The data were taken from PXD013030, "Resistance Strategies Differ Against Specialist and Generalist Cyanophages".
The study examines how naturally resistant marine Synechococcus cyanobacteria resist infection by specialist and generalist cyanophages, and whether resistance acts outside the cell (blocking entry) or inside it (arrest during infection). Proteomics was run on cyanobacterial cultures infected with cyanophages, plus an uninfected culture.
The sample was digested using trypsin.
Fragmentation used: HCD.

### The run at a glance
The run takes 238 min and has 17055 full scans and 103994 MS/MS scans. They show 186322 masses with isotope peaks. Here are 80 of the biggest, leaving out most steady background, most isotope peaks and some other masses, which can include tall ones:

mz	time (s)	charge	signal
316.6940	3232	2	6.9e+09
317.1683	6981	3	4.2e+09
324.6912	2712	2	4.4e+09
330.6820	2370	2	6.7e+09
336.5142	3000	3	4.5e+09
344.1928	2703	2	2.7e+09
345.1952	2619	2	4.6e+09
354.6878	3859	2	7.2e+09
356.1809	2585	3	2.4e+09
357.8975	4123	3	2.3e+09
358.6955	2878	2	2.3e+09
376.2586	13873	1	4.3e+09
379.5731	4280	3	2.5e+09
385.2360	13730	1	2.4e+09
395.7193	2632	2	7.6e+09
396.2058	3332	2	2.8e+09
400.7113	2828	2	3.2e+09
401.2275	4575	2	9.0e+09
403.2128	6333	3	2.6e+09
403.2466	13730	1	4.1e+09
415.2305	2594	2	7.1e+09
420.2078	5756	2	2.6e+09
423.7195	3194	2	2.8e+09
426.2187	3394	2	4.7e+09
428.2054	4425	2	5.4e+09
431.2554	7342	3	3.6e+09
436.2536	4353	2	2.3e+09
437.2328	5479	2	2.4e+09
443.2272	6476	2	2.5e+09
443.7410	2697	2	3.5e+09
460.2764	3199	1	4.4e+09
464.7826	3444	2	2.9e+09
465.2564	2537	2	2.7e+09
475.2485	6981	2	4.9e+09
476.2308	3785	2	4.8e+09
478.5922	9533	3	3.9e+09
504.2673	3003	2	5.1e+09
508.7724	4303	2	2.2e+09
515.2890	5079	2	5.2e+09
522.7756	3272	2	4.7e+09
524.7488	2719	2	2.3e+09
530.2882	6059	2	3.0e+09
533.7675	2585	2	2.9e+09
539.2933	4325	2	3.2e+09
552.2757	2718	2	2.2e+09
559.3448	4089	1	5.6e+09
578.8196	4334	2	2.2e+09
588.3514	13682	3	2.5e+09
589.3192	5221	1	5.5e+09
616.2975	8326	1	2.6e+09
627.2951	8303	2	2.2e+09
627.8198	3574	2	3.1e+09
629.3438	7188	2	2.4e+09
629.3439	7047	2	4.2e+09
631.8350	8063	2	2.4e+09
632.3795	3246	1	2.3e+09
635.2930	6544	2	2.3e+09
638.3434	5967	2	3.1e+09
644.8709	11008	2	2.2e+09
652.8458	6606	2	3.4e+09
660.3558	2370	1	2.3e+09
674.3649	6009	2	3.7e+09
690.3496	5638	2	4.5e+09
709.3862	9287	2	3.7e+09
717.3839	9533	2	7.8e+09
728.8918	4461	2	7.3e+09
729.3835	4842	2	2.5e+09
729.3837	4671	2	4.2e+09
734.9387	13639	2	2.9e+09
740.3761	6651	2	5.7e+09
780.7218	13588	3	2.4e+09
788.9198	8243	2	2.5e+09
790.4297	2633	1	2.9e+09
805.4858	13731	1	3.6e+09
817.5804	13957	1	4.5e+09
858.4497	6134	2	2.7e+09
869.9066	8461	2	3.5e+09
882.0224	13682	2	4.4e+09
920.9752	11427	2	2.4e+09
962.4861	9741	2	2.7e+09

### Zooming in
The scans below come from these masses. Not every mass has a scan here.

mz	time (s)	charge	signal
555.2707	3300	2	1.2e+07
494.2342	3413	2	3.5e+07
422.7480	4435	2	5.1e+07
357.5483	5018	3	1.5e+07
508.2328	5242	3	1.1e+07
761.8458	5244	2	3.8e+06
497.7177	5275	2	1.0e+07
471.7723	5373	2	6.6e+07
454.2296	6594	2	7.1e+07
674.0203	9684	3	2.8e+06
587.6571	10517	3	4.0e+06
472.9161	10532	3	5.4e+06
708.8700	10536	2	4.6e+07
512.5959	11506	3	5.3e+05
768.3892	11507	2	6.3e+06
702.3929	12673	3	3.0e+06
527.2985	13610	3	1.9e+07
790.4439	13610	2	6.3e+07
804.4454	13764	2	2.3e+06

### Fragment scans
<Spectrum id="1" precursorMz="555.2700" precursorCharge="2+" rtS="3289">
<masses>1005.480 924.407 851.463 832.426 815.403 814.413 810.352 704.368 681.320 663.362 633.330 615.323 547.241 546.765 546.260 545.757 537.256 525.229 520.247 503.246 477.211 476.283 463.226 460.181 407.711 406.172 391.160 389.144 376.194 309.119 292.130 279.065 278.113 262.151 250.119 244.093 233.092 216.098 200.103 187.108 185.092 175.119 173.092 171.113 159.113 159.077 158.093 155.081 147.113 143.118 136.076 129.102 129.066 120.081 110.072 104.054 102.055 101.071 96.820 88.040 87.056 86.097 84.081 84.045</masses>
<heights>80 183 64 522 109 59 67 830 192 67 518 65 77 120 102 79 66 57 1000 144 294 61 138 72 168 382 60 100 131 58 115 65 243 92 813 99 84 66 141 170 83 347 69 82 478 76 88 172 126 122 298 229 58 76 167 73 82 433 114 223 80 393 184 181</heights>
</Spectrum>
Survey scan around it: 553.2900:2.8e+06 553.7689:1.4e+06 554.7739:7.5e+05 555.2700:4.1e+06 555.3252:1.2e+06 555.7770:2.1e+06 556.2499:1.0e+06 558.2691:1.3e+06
Peptide candidates:
1. NYQAIGSGSGR | 0.99
Annotated peaks:
84.05,Imm-Q-NH3
86.10,Imm-L/I
87.06,a1+
101.07,Imm-Q
136.08,Imm-Y
143.12,int IG-CO
158.09,y1-NH3+
171.11,int IG
175.12,y1+
200.10,int QA
250.12,a2+
278.11,b2+
292.13,int YQ
376.19,y4+
389.14,b3-NH3+
406.17,b3+
407.71,y9-H2O++
460.18,b4-NH3+
463.23,y5+
477.21,b4+
520.25,y6+
546.26,prec-H2O++
546.77,prec-H2O++ isotope
615.32,y7-H2O+
633.33,y7+
704.37,y8+
814.41,y9-H2O+
815.40,y9-NH3+
832.43,y9+

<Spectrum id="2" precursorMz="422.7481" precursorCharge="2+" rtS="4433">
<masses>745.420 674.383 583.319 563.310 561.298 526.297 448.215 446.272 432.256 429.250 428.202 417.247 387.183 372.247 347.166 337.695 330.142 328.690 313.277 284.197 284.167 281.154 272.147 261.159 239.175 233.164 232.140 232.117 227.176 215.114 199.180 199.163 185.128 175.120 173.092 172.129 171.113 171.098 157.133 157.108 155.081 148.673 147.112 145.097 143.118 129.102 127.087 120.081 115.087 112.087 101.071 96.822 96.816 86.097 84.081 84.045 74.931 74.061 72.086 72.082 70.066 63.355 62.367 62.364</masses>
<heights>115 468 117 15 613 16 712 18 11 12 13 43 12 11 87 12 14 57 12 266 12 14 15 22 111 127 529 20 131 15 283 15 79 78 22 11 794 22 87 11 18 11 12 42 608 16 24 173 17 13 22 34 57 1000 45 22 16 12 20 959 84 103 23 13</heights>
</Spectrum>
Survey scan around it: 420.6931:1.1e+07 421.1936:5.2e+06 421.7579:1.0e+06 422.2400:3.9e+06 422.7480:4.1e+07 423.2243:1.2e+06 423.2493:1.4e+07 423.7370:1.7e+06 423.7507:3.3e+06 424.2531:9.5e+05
Peptide candidates:
1. VALITDGR | 0.99
Annotated peaks:
72.08,Imm-V
74.06,Imm-T
86.10,Imm-L/I
112.09,Imm-R-NH3
143.12,a2+
157.11,y1-H2O+
157.13,int AL-CO
171.11,b2+
175.12,y1+
185.13,int AL
199.18,int LI-CO
215.11,y2-NH3+
227.18,int LI
232.14,y2+
272.15,y5-H2O++
281.15,y5++
284.20,b3+
328.69,y6-H2O++
330.14,y3-NH3+
337.70,y6++
347.17,y3+
448.22,y4+
561.30,y5+
674.38,y6+
745.42,y7+

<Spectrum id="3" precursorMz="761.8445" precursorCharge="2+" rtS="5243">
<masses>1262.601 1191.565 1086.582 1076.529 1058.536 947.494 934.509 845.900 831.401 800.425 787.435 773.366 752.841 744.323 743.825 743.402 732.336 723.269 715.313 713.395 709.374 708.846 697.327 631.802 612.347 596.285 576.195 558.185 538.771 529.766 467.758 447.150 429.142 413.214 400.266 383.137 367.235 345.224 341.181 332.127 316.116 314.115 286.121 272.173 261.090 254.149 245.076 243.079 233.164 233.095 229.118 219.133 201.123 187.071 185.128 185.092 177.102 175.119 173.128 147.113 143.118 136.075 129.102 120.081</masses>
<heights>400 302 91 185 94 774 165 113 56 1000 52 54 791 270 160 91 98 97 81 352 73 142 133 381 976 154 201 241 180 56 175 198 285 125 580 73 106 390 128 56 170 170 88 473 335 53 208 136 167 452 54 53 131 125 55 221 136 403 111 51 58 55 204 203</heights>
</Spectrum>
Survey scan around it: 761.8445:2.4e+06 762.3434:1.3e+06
Peptide candidates:
1. EMADEFSTPDKPR | 0.99
Annotated peaks:
120.08,Imm-F
175.12,y1+
187.07,int AD
233.10,a2+
243.08,b2-H2O+
245.08,int DE
261.09,b2+
272.17,y2+
314.12,b3-H2O+
316.12,int ADE
332.13,b3+
341.18,int PDK
400.27,y3+
429.14,b4-H2O+
447.15,b4+
529.77,y9-H2O++
538.77,y9++
558.19,b5-H2O+
576.20,b5+
596.29,y10++
612.35,y5+
631.80,y11++
697.33,y12++
713.40,y6+
723.27,b6+
752.84,prec-H2O++
800.43,y7+
947.49,y8+
1058.54,y9-H2O+
1076.53,y9+
1191.57,y10+
1262.60,y11+

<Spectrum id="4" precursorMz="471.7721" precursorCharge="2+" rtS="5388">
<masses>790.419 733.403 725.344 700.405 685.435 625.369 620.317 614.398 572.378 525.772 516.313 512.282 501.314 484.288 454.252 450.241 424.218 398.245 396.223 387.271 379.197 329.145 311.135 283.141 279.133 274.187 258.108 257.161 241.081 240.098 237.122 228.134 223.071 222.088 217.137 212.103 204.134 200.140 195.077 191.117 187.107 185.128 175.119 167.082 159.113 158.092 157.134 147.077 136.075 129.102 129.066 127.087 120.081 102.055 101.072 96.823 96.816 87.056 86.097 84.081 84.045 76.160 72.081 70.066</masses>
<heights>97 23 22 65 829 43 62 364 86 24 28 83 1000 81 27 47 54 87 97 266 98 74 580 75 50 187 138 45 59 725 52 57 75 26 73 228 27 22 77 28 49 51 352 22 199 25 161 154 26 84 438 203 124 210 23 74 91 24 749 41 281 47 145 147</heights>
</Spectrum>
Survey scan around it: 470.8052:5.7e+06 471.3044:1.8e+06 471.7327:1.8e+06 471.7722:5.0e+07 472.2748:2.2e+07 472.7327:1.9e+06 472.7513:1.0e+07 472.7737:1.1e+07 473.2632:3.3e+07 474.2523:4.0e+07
Peptide candidates:
1. EQAINLVR | 0.99
Annotated peaks:
72.08,Imm-V
84.05,Imm-E-H2O
86.10,Imm-L/I
87.06,Imm-N
101.07,Imm-Q
102.06,a1+
157.13,int AI-CO
158.09,y1-NH3+
175.12,y1+
185.13,int AI
200.14,int IN-CO
228.13,int IN
240.10,b2-H2O+
241.08,b2-NH3+
257.16,y2-NH3+
258.11,b2+
274.19,y2+
311.14,b3-H2O+
329.15,b3+
387.27,y3+
424.22,b4-H2O+
484.29,y4-NH3+
501.31,y4+
614.40,y5+
685.44,y6+

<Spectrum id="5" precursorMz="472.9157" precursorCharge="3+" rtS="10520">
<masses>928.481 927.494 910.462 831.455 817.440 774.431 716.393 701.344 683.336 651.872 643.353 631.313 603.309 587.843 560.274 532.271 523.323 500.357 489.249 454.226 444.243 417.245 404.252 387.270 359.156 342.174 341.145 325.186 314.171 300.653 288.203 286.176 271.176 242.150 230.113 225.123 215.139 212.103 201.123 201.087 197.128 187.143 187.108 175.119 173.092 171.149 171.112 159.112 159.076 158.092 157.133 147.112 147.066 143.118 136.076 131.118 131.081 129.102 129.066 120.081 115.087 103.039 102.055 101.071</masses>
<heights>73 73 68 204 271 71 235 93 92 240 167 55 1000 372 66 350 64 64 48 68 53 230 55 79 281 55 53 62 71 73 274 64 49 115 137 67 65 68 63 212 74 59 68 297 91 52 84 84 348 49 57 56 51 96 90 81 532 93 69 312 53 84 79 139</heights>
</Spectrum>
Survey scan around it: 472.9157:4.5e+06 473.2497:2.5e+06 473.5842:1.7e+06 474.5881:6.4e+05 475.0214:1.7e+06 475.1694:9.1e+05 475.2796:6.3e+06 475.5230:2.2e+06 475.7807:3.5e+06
Peptide candidates:
1. SAAEIQTLADELR | 0.99
Annotated peaks:
101.07,Imm-Q
102.06,Imm-E
131.08,a2+
158.09,y1-NH3+
159.08,b2+
173.09,int AE-CO
175.12,y1+
187.14,int TL-CO
197.13,int TL-H2O
201.09,int AE
212.10,b3-H2O+
215.14,int TL
230.11,b3+
242.15,int IQ
271.18,y2-NH3+
286.18,int TLA
288.20,y2+
314.17,int AEI
341.15,b4-H2O+
359.16,b4+
417.25,y3+
454.23,b5-H2O+
532.27,y4+
603.31,y5+
683.34,b7-H2O+
701.34,b7+
716.39,y6+
817.44,y7+
927.49,y8-H2O+
928.48,y8-NH3+

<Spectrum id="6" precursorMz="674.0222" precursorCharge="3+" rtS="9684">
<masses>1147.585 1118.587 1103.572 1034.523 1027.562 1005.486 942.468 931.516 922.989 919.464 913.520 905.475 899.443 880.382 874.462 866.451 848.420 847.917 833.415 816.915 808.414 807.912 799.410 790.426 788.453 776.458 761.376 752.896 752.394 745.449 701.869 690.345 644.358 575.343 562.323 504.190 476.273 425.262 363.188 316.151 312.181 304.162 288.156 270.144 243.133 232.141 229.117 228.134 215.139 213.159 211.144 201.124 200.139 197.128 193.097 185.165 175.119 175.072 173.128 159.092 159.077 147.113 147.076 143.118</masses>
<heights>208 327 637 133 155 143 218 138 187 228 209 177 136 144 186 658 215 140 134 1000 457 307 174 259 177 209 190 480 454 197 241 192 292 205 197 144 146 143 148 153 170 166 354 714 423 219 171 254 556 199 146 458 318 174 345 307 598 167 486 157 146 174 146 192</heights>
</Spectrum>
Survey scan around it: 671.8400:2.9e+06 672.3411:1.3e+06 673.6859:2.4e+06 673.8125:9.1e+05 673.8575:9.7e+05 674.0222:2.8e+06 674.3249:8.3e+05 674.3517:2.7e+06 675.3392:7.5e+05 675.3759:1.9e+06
Peptide candidates:
1. SSLVETDFLNHTLHIHR as its M+1 isotope | 0.99
Annotated peaks:
147.08,a2+
175.07,b2+
175.12,y1+
270.14,b3-H2O+
288.16,b3+
312.18,y2+
425.26,y3+
562.32,y4+
644.36,y10++
701.87,y11++
752.39,y12++
752.90,y12++ isotope
776.46,y6+
807.91,y13-H2O++
808.41,y13-NH3++
816.92,y13++
866.45,y14++
913.52,y7+
922.99,y15++
1027.56,y8+

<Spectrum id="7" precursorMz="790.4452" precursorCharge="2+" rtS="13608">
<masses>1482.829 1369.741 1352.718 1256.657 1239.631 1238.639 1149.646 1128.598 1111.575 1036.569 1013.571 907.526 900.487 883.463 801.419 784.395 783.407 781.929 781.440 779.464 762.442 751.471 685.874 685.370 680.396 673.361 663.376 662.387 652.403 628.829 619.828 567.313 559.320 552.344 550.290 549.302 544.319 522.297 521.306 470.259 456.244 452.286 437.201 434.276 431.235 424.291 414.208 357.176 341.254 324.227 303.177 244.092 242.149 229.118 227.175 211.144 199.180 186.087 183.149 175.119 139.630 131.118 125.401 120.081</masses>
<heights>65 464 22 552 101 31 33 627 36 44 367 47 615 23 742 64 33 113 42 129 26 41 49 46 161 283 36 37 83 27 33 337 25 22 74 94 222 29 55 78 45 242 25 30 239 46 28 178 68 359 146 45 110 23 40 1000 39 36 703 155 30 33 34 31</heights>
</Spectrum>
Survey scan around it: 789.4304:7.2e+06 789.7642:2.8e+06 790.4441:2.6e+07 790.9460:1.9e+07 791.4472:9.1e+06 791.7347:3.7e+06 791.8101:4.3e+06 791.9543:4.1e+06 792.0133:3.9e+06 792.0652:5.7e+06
Peptide candidates:
1. PLLQDLVQELQQR | 0.99
Annotated peaks:
175.12,y1+
183.15,a2+
199.18,int LL-CO
211.14,b2+
227.18,int LL
229.12,int DL
242.15,int LQ
244.09,int QD
303.18,y2+
324.23,b3+
357.18,int LQD
414.21,y3-NH3+
424.29,a4+
431.24,y3+
434.28,b4-H2O+
452.29,b4+
456.24,int QDLV
470.26,int LLQD
544.32,y4+
549.30,b5-H2O+
550.29,b5-NH3+
567.31,b5+
619.83,y10-H2O++
628.83,y10++
652.40,a6+
662.39,b6-H2O+
663.38,b6-NH3+
673.36,y5+
680.40,b6+
685.37,y11++
685.87,y11++ isotope
751.47,a7+
762.44,b7-NH3+
779.46,b7+
781.44,prec-H2O++
781.93,prec-NH3++
783.41,y6-H2O+
784.40,y6-NH3+
801.42,y6+
883.46,y7-NH3+
900.49,y7+
907.53,b8+
1013.57,y8+
1036.57,b9+
1111.58,y9-NH3+
1128.60,y9+
1149.65,b10+
1238.64,y10-H2O+
1239.63,y10-NH3+
1256.66,y10+
1352.72,y11-NH3+
1369.74,y11+
1482.83,y12+

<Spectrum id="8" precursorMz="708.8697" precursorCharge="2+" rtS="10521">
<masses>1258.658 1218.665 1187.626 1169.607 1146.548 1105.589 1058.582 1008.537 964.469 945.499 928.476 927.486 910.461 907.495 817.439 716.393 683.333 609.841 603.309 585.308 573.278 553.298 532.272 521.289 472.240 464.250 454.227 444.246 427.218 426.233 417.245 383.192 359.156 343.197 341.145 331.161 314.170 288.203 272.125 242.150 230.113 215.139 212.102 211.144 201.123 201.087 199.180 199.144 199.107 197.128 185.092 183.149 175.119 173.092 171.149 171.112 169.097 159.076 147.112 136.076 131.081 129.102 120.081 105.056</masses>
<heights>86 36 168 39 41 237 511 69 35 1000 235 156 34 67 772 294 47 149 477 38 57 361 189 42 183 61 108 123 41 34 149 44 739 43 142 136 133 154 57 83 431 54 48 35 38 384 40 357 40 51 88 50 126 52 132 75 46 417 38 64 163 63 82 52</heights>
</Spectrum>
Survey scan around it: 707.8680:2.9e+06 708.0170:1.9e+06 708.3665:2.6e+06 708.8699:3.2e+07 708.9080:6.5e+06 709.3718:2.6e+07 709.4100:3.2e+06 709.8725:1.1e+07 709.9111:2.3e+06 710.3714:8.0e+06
Same neutral mass as scan 5, at another charge and at about the same time. Shared peaks include that scan's b4+, y1+, y2+, y3+, y4+, y5+, y6+ and y7+.
Peptide candidates:
1. SAAEIQTLADELR | 0.99
Annotated peaks:
131.08,a2+
159.08,b2+
173.09,int AE-CO
175.12,y1+
197.13,int TL-H2O
201.09,int AE
212.10,b3-H2O+
215.14,int TL
230.11,b3+
242.15,int IQ
272.13,int AAE
288.20,y2+
314.17,int AEI
331.16,a4+
341.15,b4-H2O+
343.20,int IQT
359.16,b4+
417.25,y3+
444.25,a5+
454.23,b5-H2O+
464.25,y8-H2O++
472.24,b5+
532.27,y4+
603.31,y5+
683.33,b7-H2O+
716.39,y6+
817.44,y7+
927.49,y8-H2O+
928.48,y8-NH3+
945.50,y8+
1058.58,y9+
1169.61,y10-H2O+
1187.63,y10+
1258.66,y11+

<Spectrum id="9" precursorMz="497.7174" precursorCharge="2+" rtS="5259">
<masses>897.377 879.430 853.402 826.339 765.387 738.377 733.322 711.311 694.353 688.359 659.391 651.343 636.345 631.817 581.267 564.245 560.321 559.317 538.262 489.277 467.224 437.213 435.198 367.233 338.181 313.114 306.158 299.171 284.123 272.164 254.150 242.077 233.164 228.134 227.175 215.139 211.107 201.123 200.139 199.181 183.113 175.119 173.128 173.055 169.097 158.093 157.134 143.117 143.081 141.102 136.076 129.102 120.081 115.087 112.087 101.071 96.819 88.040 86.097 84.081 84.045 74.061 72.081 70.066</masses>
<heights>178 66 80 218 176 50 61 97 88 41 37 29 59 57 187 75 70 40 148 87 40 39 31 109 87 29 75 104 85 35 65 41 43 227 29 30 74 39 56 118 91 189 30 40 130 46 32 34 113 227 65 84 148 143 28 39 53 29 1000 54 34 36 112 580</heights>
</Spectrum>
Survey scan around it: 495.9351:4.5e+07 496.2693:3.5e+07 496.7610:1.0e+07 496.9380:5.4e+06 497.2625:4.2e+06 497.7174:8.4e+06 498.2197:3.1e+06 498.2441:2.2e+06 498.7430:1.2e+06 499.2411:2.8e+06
Peptide candidates:
1. PADFEEMR | 0.99
Annotated peaks:
70.07,Imm-P
84.05,Imm-E-H2O
88.04,Imm-D
112.09,Imm-R-NH3
120.08,Imm-F
141.10,a2+
158.09,y1-NH3+
169.10,b2+
175.12,y1+
284.12,b3+
306.16,y2+
435.20,y3+
564.25,y4+
711.31,y5+
826.34,y6+
897.38,y7+

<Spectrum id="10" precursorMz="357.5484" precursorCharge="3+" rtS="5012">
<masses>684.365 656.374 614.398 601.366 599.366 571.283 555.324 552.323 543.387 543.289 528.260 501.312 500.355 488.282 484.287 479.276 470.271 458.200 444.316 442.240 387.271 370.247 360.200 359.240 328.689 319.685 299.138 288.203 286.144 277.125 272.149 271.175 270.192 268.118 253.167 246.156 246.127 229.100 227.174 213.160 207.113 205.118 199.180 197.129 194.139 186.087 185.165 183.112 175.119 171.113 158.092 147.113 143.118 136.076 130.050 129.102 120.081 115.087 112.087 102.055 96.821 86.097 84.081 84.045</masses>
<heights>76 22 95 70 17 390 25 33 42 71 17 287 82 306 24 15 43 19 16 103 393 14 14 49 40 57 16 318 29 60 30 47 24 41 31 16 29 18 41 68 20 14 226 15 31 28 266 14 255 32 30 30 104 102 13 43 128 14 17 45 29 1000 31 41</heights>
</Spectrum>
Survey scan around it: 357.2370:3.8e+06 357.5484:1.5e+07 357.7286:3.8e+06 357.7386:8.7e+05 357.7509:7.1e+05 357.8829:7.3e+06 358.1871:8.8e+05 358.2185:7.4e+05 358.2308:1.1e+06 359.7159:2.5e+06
Peptide candidates:
1. LRDGEIVLR | 0.99
Annotated peaks:
84.05,Imm-E-H2O
86.10,Imm-L/I
102.06,Imm-E
112.09,Imm-R-NH3
158.09,y1-NH3+
175.12,y1+
185.17,int IV-CO
194.14,y3++
213.16,int IV
253.17,b2-NH3+
270.19,b2+
271.18,y2-NH3+
286.14,b5++
288.20,y2+
370.25,y3-NH3+
387.27,y3+
442.24,b4+
458.20,int RDGE
470.27,y8-H2O++
479.28,y8++
500.36,y4+
543.29,a5+
571.28,b5+
656.37,a6+
684.37,b6+

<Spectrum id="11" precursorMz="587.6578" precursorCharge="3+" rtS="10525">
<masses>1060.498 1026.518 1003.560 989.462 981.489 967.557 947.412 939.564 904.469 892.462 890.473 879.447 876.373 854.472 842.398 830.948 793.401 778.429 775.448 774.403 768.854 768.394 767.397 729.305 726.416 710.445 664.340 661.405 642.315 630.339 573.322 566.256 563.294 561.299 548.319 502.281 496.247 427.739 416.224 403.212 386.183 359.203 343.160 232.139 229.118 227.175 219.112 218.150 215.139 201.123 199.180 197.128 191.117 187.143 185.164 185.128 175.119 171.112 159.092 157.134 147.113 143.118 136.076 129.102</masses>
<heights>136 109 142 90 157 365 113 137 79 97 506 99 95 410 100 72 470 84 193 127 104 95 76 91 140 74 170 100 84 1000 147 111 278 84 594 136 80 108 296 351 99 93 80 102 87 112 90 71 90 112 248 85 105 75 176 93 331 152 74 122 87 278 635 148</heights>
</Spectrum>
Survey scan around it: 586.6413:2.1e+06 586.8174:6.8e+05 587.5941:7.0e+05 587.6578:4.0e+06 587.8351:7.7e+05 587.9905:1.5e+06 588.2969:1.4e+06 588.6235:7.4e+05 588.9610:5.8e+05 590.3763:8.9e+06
Peptide candidates:
1. VLDRLEQLYGAVPMR as its M+1 isotope | 0.99
Annotated peaks:
136.08,Imm-Y
143.12,int AV-CO
171.11,int AV
175.12,y1+
185.16,a2+
197.13,int VP
201.12,int LD-CO
229.12,int LD
386.18,y3-NH3+
403.21,y3+
427.74,b7++
502.28,y4+
573.32,y5+
630.34,y6+
726.42,b6+
774.40,y13++
793.40,y7+
830.95,y14++
854.47,b7+
939.56,a8+
967.56,b8+

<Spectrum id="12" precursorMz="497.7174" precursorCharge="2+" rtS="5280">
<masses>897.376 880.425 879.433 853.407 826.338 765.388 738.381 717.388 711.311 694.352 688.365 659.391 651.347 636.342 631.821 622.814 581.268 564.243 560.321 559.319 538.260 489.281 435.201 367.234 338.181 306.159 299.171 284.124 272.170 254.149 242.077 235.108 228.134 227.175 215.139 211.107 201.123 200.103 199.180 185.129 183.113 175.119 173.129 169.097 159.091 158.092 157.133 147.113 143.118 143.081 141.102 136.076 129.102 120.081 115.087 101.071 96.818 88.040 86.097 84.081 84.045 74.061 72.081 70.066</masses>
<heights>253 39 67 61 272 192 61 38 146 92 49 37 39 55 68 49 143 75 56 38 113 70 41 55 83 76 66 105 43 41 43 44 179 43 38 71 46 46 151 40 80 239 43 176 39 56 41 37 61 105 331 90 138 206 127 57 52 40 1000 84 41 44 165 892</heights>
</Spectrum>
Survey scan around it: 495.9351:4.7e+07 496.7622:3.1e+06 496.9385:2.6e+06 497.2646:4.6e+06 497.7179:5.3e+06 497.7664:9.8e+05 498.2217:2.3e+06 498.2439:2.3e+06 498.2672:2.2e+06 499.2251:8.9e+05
Same precursor as scan 9 and at about the same time. Shared peaks include that scan's b3+, y1+, y2+, y3+, y4+, y5+, y6+ and y7+.
Peptide candidates:
1. PADFEEMR | 0.99
Annotated peaks:
70.07,Imm-P
84.05,Imm-E-H2O
88.04,Imm-D
120.08,Imm-F
141.10,a2+
158.09,y1-NH3+
169.10,b2+
175.12,y1+
284.12,b3+
306.16,y2+
435.20,y3+
564.24,y4+
711.31,y5+
826.34,y6+
897.38,y7+

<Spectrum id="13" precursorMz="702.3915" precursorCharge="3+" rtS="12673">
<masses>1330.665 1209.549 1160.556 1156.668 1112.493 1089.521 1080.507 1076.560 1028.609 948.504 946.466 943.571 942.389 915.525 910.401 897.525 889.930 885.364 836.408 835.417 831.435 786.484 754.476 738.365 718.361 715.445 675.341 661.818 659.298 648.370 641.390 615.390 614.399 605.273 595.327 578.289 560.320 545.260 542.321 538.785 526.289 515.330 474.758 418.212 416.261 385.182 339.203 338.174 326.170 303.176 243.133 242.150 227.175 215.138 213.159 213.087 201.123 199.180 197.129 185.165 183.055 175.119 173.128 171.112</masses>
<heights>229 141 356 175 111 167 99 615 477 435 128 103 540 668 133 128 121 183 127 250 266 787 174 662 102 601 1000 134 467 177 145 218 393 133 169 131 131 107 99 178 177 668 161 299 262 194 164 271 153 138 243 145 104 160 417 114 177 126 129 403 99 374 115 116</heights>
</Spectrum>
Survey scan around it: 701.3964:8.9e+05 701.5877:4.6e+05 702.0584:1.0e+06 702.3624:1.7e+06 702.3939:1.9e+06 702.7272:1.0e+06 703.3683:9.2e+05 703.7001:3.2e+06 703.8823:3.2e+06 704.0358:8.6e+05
Peptide candidates:
1. VPEVTPDPLQLEATVVLQR as its M+1 isotope | 0.95
Annotated peaks:
173.13,int VT-CO
175.12,y1+
185.17,int VL-CO
197.13,b2+
201.12,int VT
213.09,int PD
213.16,int VL
215.14,int LE-CO
242.15,int LQ
243.13,int LE
303.18,y2+
326.17,b3+
339.20,int PLQ
416.26,y3+
515.33,y4+
526.29,b5+
614.40,y5+
715.45,y6+
738.37,b7+
786.48,y7+
835.42,b8+
915.53,y8+
948.50,b9+
1028.61,y9+
1076.56,b10+
1156.67,y10+

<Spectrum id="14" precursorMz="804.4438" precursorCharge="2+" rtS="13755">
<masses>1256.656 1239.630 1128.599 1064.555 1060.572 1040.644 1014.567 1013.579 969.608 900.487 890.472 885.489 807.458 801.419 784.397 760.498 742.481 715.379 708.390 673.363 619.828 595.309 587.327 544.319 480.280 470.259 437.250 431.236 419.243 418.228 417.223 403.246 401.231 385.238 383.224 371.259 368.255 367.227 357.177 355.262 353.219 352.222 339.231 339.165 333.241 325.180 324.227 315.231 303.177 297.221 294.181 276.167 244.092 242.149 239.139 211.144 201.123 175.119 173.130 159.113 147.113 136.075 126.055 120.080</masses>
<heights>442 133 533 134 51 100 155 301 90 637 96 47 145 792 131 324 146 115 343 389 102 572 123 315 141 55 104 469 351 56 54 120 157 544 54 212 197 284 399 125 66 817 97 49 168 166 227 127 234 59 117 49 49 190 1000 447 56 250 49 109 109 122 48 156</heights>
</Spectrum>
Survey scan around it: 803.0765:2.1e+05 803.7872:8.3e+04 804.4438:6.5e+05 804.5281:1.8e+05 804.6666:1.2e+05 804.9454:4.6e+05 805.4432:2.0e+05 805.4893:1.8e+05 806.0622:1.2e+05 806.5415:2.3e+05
Relative to scan 7, this peptide measures about 28.00 Da heavier. Shared peaks include scan 7's y3+, y4+, y5+, y6+, y7+, y8+, y9+ and y10+. Moved by the same mass: that scan's b2+ to 239.14, b3+ to 352.22, b4+ to 480.28, b5+ to 595.31, b6+ to 708.39.
Peptide candidates:
1. [Formyl]-PLLQDLVQELQQR | 0.90
Annotated peaks:
126.06,b1+
175.12,y1+
211.14,a2+
239.14,b2+
242.15,int LQ
244.09,int QD
303.18,y2+
324.23,a3+
352.22,b3+
357.18,int LQD
431.24,y3+
470.26,int LLQD
480.28,b4+
544.32,y4+
595.31,b5+
619.83,y10-H2O++
673.36,y5+
708.39,b6+
784.40,y6-NH3+
801.42,y6+
807.46,b7+
900.49,y7+
1013.58,y8+
1064.56,b9+
1128.60,y9+
1239.63,y10-NH3+
1256.66,y10+

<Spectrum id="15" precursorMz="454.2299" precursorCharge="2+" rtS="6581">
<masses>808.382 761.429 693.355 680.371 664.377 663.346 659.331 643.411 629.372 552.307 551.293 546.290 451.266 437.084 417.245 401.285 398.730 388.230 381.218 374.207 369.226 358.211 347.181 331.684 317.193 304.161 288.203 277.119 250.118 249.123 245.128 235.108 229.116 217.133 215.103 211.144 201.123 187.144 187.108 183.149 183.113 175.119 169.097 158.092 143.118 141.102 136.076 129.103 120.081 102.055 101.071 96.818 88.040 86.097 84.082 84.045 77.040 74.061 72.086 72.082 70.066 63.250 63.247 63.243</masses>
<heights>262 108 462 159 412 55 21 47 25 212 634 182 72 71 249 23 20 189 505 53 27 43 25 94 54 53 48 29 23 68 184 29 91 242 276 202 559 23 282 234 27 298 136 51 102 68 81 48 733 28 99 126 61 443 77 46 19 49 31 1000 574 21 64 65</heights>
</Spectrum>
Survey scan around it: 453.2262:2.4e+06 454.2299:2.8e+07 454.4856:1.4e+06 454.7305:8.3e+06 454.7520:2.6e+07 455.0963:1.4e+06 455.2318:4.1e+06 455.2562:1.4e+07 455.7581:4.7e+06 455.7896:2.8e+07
Peptide candidates:
1. VDFELER | 0.99
Annotated peaks:
72.08,Imm-V
84.05,Imm-E-H2O
86.10,Imm-L/I
88.04,Imm-D
102.06,Imm-E
120.08,Imm-F
158.09,y1-NH3+
175.12,y1+
187.11,a2+
215.10,b2+
249.12,int FE-CO
277.12,int FE
304.16,y2+
347.18,y5++
417.25,y3+
546.29,y4+
693.36,y5+
808.38,y6+
Further peaks fit a co-eluting peptide: FPLYAAAR [z=2] - b2+ 245.13, y3+ 317.19, b3+ 358.21, y4+ 388.23, y5+ 551.29, b6+ 663.35, y6+ 664.38, y7+ 761.43

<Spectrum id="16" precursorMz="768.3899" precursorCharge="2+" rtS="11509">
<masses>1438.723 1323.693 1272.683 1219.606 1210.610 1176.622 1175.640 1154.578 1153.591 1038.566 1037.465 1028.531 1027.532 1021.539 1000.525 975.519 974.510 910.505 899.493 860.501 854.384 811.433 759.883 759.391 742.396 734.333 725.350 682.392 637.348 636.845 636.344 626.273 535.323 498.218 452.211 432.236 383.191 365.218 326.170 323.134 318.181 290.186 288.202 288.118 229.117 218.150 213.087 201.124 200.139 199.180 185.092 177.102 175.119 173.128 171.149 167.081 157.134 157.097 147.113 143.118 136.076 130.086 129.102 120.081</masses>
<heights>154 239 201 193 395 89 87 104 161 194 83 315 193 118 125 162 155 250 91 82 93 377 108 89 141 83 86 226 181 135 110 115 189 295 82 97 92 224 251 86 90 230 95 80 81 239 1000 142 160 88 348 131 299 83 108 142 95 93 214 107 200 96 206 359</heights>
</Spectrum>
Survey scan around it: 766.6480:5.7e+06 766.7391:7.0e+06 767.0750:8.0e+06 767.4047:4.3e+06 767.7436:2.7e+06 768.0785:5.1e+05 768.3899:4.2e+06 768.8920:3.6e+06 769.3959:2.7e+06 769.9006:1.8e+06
Peptide candidates:
1. PDLGDQVEFGLFAK | 0.99
Annotated peaks:
120.08,Imm-F
129.10,y1-H2O+
130.09,y1-NH3+
147.11,y1+
185.09,a2+
200.14,y2-H2O+
201.12,y2-NH3+
213.09,b2+
218.15,y2+
229.12,int DL
318.18,int FGL
326.17,b3+
365.22,y3+
383.19,b4+
498.22,b5+
535.32,y5+
626.27,b6+
682.39,y6+
725.35,b7+
759.39,prec-H2O++
759.88,prec-NH3++
811.43,y7+
854.38,b8+
910.51,y8+
1021.54,y9-NH3+
1038.57,y9+
1153.59,y10+
1210.61,y11+
1323.69,y12+
1438.72,y13+

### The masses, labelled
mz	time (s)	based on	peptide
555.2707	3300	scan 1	NYQAIGSGSGR
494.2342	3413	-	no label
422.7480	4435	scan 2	VALITDGR
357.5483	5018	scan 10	LRDGEIVLR
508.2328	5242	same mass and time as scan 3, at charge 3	EMADEFSTPDKPR
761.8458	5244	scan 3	EMADEFSTPDKPR
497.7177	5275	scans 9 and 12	PADFEEMR
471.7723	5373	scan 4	EQAINLVR
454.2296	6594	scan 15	VDFELER
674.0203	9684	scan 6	SSLVETDFLNHTLHIHR as its M+1 isotope
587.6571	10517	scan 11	VLDRLEQLYGAVPMR as its M+1 isotope
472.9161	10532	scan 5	SAAEIQTLADELR
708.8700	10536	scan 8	SAAEIQTLADELR
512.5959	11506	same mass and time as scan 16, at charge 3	PDLGDQVEFGLFAK
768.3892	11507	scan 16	PDLGDQVEFGLFAK
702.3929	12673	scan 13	VPEVTPDPLQLEATVVLQR as its M+1 isotope
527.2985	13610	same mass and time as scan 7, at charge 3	PLLQDLVQELQQR
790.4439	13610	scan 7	PLLQDLVQELQQR
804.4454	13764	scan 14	[Formyl]-PLLQDLVQELQQR